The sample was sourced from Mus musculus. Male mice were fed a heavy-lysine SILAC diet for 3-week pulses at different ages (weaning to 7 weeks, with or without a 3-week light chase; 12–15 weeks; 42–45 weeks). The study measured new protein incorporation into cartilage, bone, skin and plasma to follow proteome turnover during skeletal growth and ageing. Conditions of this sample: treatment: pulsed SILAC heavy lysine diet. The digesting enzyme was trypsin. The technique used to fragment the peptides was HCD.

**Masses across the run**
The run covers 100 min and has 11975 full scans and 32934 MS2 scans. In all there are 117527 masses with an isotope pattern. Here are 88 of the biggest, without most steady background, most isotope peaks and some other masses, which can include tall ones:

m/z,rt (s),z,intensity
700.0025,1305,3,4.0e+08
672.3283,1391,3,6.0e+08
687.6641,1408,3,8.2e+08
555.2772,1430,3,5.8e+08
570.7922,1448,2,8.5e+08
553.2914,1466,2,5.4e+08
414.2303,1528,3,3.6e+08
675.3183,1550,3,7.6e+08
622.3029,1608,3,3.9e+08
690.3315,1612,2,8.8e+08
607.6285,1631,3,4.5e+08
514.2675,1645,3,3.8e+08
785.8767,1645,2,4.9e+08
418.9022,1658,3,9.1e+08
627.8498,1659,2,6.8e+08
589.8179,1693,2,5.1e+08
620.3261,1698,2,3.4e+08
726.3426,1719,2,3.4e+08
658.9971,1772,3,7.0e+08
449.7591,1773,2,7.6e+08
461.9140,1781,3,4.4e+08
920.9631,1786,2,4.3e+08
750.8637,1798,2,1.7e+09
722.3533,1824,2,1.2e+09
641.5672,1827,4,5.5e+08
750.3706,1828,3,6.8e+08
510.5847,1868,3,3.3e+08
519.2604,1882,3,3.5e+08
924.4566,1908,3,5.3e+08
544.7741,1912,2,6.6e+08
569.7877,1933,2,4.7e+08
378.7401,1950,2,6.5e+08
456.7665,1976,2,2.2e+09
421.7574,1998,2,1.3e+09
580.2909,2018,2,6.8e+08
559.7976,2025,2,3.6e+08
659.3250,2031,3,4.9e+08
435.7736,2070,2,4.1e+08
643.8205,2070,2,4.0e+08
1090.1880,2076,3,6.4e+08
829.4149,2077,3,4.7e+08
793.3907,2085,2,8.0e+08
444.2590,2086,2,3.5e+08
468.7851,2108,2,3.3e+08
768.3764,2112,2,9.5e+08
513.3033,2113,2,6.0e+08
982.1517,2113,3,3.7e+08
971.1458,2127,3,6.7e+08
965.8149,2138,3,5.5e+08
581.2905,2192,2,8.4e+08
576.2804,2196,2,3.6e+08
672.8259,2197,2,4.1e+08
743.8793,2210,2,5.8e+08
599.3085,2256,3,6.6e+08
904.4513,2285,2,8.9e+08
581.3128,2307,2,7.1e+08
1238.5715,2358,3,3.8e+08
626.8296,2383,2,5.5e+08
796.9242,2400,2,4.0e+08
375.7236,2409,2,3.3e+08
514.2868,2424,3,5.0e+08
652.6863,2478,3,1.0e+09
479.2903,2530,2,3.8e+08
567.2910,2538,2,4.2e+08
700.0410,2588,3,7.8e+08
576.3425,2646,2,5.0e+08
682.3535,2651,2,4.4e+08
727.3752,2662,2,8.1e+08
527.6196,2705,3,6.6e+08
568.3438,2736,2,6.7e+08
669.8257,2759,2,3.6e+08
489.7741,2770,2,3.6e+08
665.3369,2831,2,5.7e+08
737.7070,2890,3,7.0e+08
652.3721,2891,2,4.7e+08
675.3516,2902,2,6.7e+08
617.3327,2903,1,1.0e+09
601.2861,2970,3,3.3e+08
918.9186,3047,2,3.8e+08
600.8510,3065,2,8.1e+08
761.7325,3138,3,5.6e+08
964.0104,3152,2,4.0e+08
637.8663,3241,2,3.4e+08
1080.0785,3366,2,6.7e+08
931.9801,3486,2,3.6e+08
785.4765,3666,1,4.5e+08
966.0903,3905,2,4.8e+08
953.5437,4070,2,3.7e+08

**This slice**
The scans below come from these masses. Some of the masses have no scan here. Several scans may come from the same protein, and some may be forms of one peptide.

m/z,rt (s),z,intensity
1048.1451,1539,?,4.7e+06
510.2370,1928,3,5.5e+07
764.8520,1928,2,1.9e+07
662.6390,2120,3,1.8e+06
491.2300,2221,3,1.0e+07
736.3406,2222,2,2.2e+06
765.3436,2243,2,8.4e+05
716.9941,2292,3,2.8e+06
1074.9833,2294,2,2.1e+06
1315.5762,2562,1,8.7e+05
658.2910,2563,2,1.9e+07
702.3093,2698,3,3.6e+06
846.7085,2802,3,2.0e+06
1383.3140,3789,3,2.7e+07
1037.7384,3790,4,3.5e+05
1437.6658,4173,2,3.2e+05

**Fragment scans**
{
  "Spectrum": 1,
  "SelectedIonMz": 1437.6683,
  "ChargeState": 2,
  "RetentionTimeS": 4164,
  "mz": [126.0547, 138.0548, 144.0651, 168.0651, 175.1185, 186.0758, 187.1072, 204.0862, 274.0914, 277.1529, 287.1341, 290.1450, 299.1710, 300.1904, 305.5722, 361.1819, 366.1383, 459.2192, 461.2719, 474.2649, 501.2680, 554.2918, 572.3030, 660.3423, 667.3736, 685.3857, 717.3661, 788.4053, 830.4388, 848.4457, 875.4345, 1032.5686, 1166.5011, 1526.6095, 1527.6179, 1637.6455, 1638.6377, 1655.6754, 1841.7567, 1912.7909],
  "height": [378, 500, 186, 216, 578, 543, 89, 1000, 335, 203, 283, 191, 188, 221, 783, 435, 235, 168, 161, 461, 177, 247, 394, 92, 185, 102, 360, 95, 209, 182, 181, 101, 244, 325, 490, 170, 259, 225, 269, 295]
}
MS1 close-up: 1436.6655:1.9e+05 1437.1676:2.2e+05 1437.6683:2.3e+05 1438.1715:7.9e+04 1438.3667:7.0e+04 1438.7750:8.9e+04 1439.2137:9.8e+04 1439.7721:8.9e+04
Peak identities:
175.12: y1 +R
290.15: y2 +D
361.18: y3 +A
474.26: y4 +L
660.34: y5 +W
717.37: y6 +G
788.41: y7 +A
875.43: y8 +S
1166.50: y10 +MC(cam)
1526.61: y14
1912.79: y17 +AWQ(deam)
572.30: b6
685.39: b7 +L
848.45: b8 +Y
1032.57: b10 +LA
1637.65: y15-H2O
1638.64: y15-NH3
554.29: b6-H2O
667.37: b7-H2O
830.44: b8-H2O
277.15: int(LY)
287.13: int(TGQ)
299.17: int(GQL)
461.27: int(LYLA)
1527.62: y14 M+1
Best hit: LATTGQLYLAWQ(deam)GGMDMC(cam)SAGWLADR at M+1 60%; LATTGQLYLAWQGGMDMC(cam)SAGWLADR at M+2 30%
The extra dalton could be deamidation or an isotope peak.
Protein: Aggrecan core protein (Acan, Q61282)

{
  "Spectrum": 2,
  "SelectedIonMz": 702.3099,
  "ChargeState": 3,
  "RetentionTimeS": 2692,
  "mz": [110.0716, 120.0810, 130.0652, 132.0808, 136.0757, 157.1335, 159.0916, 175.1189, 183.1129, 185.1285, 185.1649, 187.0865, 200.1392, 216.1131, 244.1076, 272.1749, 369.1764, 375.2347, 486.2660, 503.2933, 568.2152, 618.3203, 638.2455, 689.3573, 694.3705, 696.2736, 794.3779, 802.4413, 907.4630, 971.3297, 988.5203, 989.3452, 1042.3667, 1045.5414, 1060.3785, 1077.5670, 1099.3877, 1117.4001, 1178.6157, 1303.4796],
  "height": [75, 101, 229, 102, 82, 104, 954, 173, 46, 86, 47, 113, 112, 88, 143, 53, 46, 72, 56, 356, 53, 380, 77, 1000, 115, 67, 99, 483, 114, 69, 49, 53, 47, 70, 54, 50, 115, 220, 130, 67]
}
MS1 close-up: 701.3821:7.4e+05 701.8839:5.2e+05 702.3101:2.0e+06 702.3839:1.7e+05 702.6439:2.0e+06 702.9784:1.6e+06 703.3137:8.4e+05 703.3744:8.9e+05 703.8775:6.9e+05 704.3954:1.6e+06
Peak identities:
175.12: y1 +R
375.23: y3 +TV
503.29: y4 +Q
618.32: y5 +D
689.36: y6 +A
802.44: y7 +L
988.52: y8 +W
1045.54: y9 +G
989.35: b8
1060.38: b9 +A
1117.40: b10 +G
1303.48: b11 +W
486.27: y4-NH3
568.22: b5-H2O
696.27: b6-H2O
971.33: b8-H2O
1042.37: b9-H2O
1099.39: b10-H2O
157.13: int(LA-CO)
185.13: int(LA)
216.11: int(GW-CO)
244.11: int(GW)
110.07: imm(H)
120.08: imm(F)
159.09: imm(W)
Best hit: EDGFHQC(cam)DAGWLADQTVR 99%
Protein: Aggrecan core protein (Acan, Q61282)

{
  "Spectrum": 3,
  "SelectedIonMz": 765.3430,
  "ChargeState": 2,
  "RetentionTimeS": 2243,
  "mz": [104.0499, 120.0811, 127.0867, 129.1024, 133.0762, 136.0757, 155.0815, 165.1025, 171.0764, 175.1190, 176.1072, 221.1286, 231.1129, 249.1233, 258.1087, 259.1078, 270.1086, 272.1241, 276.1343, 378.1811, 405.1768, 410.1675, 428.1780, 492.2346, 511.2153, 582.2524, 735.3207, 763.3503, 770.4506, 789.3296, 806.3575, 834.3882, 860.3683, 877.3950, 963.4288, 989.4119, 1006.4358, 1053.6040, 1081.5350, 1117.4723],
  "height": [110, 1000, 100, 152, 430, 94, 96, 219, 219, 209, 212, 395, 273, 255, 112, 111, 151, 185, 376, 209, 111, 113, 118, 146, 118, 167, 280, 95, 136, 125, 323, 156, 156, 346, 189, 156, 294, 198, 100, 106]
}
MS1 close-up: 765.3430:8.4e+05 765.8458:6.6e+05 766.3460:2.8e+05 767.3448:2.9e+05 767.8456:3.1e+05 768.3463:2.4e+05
Peak identities:
175.12: y1 +R
492.23: y3 +C(cam)R(cit)
735.32: y5 +NE
806.36: y6 +A
877.40: y7 +A
1006.44: y8 +E
249.12: b2 +FT
789.33: y6-NH3
860.37: y7-NH3
989.41: y8-NH3
1117.47: y9-NH3
231.11: b2-H2O
378.18: b3-H2O
221.13: a2
258.11: int(QE)
272.12: int(EAA)
276.13: int(FQ)
405.18: int(FQE)
120.08: imm(F)
Best hit: FTFQEAANEC(cam)R(cit)R 85%; something else 15%
Protein: Aggrecan core protein (Acan, Q61282)

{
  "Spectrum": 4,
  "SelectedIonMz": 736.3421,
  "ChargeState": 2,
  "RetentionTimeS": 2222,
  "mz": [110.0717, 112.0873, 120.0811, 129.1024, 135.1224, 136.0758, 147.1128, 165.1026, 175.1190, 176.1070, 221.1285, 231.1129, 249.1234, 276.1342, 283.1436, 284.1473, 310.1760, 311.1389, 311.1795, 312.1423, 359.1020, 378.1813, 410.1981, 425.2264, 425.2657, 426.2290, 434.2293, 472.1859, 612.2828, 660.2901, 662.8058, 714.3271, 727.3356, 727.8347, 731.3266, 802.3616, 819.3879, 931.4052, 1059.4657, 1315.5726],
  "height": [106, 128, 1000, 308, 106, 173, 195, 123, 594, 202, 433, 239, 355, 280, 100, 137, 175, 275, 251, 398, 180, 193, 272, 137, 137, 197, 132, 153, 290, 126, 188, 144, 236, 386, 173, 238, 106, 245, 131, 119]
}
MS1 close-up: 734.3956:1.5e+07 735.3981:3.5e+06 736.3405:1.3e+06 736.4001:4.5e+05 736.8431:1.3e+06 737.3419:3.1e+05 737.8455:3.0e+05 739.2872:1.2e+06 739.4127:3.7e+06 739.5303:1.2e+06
Compared with scan 3, this peptide measures about 58.00 Da lighter. The peaks in common include scan 3's b2 and y1. Shifted by that mass: scan 3's y3 to 434.23, y7 to 819.39.
Peak identities:
175.12: y1 +R
434.23: y3 +CR
819.39: y7
410.20: y7++
612.28: y10++ +FQE
662.81: y11++ +T
249.12: b2 +FT
660.29: y5-NH3
731.33: y6-NH3
802.36: y7-NH3
931.41: y8-NH3
1059.47: y9-NH3
231.11: b2-H2O
378.18: b3-H2O
221.13: a2
727.34: p-H2O++
727.83: p-NH3++
276.13: int(FQ)
112.09: imm(R-NH3)
120.08: imm(F)
Best hit: FTFQEAANECRR 90%
Protein: Aggrecan core protein (Acan, Q61282)

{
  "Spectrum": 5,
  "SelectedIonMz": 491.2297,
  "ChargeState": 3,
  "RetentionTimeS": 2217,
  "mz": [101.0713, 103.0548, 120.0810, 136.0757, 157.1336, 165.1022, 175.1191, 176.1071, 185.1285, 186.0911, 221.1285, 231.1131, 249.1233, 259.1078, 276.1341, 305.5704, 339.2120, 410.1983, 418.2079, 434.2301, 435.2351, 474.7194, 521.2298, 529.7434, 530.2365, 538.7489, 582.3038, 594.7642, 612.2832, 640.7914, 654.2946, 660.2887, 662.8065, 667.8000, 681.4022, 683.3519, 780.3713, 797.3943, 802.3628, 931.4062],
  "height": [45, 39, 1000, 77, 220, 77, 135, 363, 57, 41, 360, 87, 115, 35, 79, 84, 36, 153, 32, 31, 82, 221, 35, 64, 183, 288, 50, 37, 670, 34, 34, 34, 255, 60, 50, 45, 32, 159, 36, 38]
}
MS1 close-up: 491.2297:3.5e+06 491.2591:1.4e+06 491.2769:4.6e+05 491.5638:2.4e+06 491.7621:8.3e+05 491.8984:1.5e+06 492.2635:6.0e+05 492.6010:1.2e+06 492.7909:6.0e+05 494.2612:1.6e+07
The same neutral mass as scan 4, at another charge and at about the same time. Shared peaks include that scan's b2, y1, y3, y7++, y10++ and y11++.
Peak identities:
175.12: y1 +R
434.23: y3 +CR
410.20: y7++
474.72: y8++ +E
538.75: y9++ +Q
612.28: y10++ +F
662.81: y11++ +T
249.12: b2 +FT
660.29: y5-NH3
802.36: y7-NH3
931.41: y8-NH3
529.74: y9-H2O++
530.24: y9-NH3++
654.29: y11-NH3++
231.11: b2-H2O
221.13: a2
276.13: int(FQ)
101.07: imm(Q)
120.08: imm(F)
Best hit: FTFQEAANECRR 99%
Protein: Aggrecan core protein (Acan, Q61282)

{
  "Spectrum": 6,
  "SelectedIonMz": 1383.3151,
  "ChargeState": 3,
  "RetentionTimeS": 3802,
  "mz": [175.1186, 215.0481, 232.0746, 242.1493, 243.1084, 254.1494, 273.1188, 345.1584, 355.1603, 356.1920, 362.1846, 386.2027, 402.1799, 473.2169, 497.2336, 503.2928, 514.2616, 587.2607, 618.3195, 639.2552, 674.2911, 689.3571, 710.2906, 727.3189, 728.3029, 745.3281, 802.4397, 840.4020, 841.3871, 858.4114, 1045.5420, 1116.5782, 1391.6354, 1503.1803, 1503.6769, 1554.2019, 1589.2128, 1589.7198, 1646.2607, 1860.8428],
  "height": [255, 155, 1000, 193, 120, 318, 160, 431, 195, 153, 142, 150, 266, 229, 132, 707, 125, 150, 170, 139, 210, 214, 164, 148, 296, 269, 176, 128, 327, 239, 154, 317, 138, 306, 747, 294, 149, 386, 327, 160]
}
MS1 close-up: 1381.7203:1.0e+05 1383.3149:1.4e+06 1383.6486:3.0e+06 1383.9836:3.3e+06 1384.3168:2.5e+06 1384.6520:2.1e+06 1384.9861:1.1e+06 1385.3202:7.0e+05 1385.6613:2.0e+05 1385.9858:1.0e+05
Against scan 2, this peptide measures about 2043.02 Da heavier. Recurring here: that scan's y1, y4, y5, y6, y7 and y9.
Peak identities:
175.12: y1 +R
503.29: y4 +QTV
618.32: y5 +D
689.36: y6 +A
802.44: y7 +L
1045.54: y9 +GW
1116.58: y10 +A
1391.64: y12 +C(cam)D
1860.84: y16
1503.18: y26++
1589.21: y28++ +AT
232.07: b2 +AC(cam)
345.16: b3 +L
473.22: b4 +Q
587.26: b5 +N
674.29: b6 +S
745.33: b7 +A
858.41: b8 +I
727.32: b7-H2O
728.30: b7-NH3
840.40: b8-H2O
841.39: b8-NH3
242.15: int(LQ)
243.11: int(QN)
273.12: int(NSA)
355.16: int(PEQ)
356.19: int(LQN)
386.20: int(NSAI)
402.18: int(C(cam)LQ)
1503.68: y26++ M+1
1589.72: y28++ M+1
Best hit: AC(cam)LQNSAIIATPEQLQAAYEDGFHQC(cam)DAGWLADQTVR 99%
Protein: Aggrecan core protein (Acan, Q61282)

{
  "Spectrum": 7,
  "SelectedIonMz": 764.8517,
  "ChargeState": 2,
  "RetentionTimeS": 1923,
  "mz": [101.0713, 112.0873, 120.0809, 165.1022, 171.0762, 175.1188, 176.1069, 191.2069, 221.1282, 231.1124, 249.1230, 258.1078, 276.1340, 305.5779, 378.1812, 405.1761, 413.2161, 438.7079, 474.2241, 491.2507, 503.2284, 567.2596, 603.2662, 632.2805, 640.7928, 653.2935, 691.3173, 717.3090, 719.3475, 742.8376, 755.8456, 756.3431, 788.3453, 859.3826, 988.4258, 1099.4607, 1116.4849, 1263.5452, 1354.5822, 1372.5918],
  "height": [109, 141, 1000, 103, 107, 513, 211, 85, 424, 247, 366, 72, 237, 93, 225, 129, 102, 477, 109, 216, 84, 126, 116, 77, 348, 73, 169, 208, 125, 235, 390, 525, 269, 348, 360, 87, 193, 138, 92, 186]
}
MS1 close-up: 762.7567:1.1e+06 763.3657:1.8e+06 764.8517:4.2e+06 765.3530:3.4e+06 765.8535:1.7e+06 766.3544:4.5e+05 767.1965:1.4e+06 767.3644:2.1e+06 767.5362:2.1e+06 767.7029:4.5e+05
Relative to scan 4, this peptide measures about 57.02 Da heavier. The peaks in common include that scan's b2 and y1. Shifted by that mass, divided by the ion's charge: that scan's y3 to 491.25, y7++ to 438.71, y10++ to 640.79, y11++ to 691.32.
Peak identities:
175.12: y1 +R
491.25: y3 +C(cam)R
438.71: y7++
503.23: y8++ +E
567.26: y9++ +Q
640.79: y10++ +F
691.32: y11++ +T
249.12: b2 +FT
653.29: b5 +FQE
1354.58: b11
474.22: y3-NH3
603.27: y4-NH3
717.31: y5-NH3
788.35: y6-NH3
859.38: y7-NH3
988.43: y8-NH3
1116.48: y9-NH3
1263.55: y10-NH3
632.28: y10-NH3++
231.11: b2-H2O
378.18: b3-H2O
221.13: a2
755.85: p-H2O++
756.34: p-NH3++
258.11: int(QE)
276.13: int(FQ)
405.18: int(FQE)
101.07: imm(Q)
112.09: imm(R-NH3)
120.08: imm(F)
Best hit: FTFQEAANEC(cam)RR 99%
Protein: Aggrecan core protein (Acan, Q61282)

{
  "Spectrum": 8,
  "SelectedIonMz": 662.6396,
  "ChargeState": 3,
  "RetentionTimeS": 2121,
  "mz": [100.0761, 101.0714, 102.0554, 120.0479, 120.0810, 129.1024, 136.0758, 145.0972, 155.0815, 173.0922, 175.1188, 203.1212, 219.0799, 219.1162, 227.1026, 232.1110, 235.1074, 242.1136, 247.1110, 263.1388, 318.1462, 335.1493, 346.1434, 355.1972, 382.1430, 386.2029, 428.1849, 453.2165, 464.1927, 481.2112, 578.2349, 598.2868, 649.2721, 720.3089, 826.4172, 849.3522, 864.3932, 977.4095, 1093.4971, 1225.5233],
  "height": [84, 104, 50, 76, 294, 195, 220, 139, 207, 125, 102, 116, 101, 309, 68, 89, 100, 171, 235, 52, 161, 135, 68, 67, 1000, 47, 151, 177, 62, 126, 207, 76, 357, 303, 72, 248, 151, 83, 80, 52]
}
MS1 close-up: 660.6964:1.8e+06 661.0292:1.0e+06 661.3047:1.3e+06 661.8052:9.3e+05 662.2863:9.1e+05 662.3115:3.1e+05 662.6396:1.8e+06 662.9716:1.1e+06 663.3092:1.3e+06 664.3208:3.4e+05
Peak identities:
175.12: y1 +R
335.15: y2 +C(cam)
464.19: y3 +E
578.23: y4 +N
649.27: y5 +A
720.31: y6 +A
849.35: y7 +E
977.41: y8 +Q
1225.52: y10 +TF
173.09: b2 +AT
155.08: b2-H2O
242.11: b3-H2O
145.10: a2
355.20: int(PEK)
101.07: imm(Q)
102.06: imm(E)
120.08: imm(F)
Best hit: ATSPEKFTFQEAANEC(cam)R 99%
Protein: Aggrecan core protein (Acan, Q61282)

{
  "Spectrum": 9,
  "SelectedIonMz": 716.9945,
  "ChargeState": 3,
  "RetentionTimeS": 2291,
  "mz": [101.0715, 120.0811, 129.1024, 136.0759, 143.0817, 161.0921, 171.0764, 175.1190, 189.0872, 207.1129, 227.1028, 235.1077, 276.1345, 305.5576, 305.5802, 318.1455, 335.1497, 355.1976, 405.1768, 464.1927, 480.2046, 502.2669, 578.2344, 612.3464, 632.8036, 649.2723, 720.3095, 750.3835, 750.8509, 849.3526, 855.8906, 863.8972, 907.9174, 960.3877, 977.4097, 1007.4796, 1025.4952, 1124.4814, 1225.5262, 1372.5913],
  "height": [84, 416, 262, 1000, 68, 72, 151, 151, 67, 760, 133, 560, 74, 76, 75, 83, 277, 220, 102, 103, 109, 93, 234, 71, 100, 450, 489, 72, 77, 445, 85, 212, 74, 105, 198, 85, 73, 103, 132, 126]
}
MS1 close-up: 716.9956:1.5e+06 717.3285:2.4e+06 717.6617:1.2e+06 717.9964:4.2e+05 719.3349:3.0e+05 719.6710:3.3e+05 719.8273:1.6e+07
Compared with scan 8, this peptide measures about 163.06 Da heavier. The peaks in common include scan 8's y1, y2, y3, y4, y6, y7, y8 and y10.
Peak identities:
175.12: y1 +R
335.15: y2 +C(cam)
464.19: y3 +E
578.23: y4 +N
720.31: y6 +AA
849.35: y7 +E
977.41: y8 +Q
1124.48: y9 +F
1225.53: y10 +T
1372.59: y11 +F
863.90: y14++ +PEK
235.11: b2 +YA
1025.50: b9
750.85: b13++
907.92: b16++ +ANE
960.39: y8-NH3
480.20: y8-H2O++
318.15: b3-H2O
405.18: b4-H2O
1007.48: b9-H2O
207.11: a2
143.08: int(AA)
161.09: int(TS-CO)
171.08: int(TS-H2O)
189.09: int(TS)
227.10: int(PE)
276.13: int(FQ)
355.20: int(PEK)
502.27: int(PEKF)
750.38: int(PEKFTF)
101.07: imm(Q)
120.08: imm(F)
136.08: imm(Y)
Best hit: YATSPEKFTFQEAANEC(cam)R 99%
Protein: Aggrecan core protein (Acan, Q61282)

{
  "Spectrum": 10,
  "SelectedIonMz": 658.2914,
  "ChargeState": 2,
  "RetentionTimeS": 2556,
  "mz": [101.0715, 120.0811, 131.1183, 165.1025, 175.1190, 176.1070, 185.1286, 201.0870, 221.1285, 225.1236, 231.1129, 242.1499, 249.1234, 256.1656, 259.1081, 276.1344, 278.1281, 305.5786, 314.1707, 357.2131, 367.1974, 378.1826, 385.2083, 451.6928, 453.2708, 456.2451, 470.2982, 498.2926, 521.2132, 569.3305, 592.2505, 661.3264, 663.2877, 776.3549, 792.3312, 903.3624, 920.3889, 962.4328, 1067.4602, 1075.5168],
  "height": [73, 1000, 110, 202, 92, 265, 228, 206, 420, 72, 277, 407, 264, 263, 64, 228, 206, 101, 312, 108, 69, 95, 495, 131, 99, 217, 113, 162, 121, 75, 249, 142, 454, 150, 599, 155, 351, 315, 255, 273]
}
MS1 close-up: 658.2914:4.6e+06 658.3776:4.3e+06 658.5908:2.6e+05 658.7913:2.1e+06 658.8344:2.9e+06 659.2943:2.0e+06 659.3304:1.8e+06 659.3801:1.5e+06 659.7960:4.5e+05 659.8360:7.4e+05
Compared with scan 5, this peptide measures about 156.10 Da lighter. Recurring here: that scan's b2 and y1. Shifted by that mass: scan 5's y3 to 278.13 (y2 here).
Peak identities:
175.12: y1 +R
278.13: y2 +C
521.21: y4 +NE
592.25: y5 +A
663.29: y6 +A
792.33: y7 +E
920.39: y8 +Q
1067.46: y9 +F
249.12: b2 +FT
903.36: y8-NH3
451.69: y8-H2O++
231.11: b2-H2O
378.18: b3-H2O
221.13: a2
201.09: int(EA)
276.13: int(FQ)
101.07: imm(Q)
120.08: imm(F)
Best hit: FTFQEAANECR 99%
Protein: Aggrecan core protein (Acan, Q61282)

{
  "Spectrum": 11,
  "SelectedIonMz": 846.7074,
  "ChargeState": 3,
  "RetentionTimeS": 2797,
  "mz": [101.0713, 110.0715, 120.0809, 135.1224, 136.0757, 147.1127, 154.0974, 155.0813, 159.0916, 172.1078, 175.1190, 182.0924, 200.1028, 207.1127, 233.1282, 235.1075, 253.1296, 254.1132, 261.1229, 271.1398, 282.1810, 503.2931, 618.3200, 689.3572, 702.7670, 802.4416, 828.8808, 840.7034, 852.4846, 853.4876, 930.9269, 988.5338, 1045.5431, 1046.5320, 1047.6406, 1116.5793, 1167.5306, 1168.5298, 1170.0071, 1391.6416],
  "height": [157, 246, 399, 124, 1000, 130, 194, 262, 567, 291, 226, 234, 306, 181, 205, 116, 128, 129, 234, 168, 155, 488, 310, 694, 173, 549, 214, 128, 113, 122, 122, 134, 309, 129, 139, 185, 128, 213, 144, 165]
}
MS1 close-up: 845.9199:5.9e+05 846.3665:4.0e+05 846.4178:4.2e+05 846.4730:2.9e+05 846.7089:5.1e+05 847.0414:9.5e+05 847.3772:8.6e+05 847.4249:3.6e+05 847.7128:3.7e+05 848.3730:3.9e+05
Relative to scan 2, this peptide measures about 433.19 Da heavier. Recurring here: scan 2's y1, y4, y5, y6, y7 and y9.
Peak identities:
175.12: y1 +R
503.29: y4 +QTV
618.32: y5 +D
689.36: y6 +A
802.44: y7 +L
1045.54: y9 +GW
1116.58: y10 +A
1391.64: y12 +C(cam)D
828.88: y14++ +HQ
930.93: y16++ +GF
1170.01: y20++
200.10: b2 +QA
271.14: b3 +A
182.09: b2-H2O
253.13: b3-H2O
254.11: b3-NH3
702.77: b12-H2O++
101.07: a1
172.11: a2
840.70: p-H2O+++
207.11: int(AY-CO)
235.11: int(AY)
110.07: imm(H)
120.08: imm(F)
136.08: imm(Y)
159.09: imm(W)
Best hit: QAAYEDGFHQC(cam)DAGWLADQTVR 99%
Protein: Aggrecan core protein (Acan, Q61282)

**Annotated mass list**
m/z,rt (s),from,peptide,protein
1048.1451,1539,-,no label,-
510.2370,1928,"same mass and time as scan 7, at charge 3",FTFQEAANEC(cam)RR,Acan
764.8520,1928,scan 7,FTFQEAANEC(cam)RR,Acan
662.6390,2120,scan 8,ATSPEKFTFQEAANEC(cam)R,Acan
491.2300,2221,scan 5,FTFQEAANECRR,Acan
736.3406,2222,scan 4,FTFQEAANECRR,Acan
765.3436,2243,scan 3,FTFQEAANEC(cam)R(cit)R,Acan
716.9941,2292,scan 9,YATSPEKFTFQEAANEC(cam)R,Acan
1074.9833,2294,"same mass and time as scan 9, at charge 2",YATSPEKFTFQEAANEC(cam)R,Acan
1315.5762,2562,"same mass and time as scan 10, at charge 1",FTFQEAANECR,Acan
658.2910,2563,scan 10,FTFQEAANECR,Acan
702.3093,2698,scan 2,EDGFHQC(cam)DAGWLADQTVR,Acan
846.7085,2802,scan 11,QAAYEDGFHQC(cam)DAGWLADQTVR,Acan
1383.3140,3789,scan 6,AC(cam)LQNSAIIATPEQLQAAYEDGFHQC(cam)DAGWLADQTVR,Acan
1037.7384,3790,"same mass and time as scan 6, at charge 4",AC(cam)LQNSAIIATPEQLQAAYEDGFHQC(cam)DAGWLADQTVR,Acan
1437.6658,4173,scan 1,LATTGQLYLAWQ(deam)GGMDMC(cam)SAGWLADR at M+1 (uncertain),Acan

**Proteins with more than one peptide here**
- Scans 1, 2, 3, 4, 5, 6, 7, 8, 9, 10 and 11: 8 peptides of Aggrecan core protein (Acan, Q61282). These scans cover residues 174-210, 257-275 and 280-305 of its 2132 residues.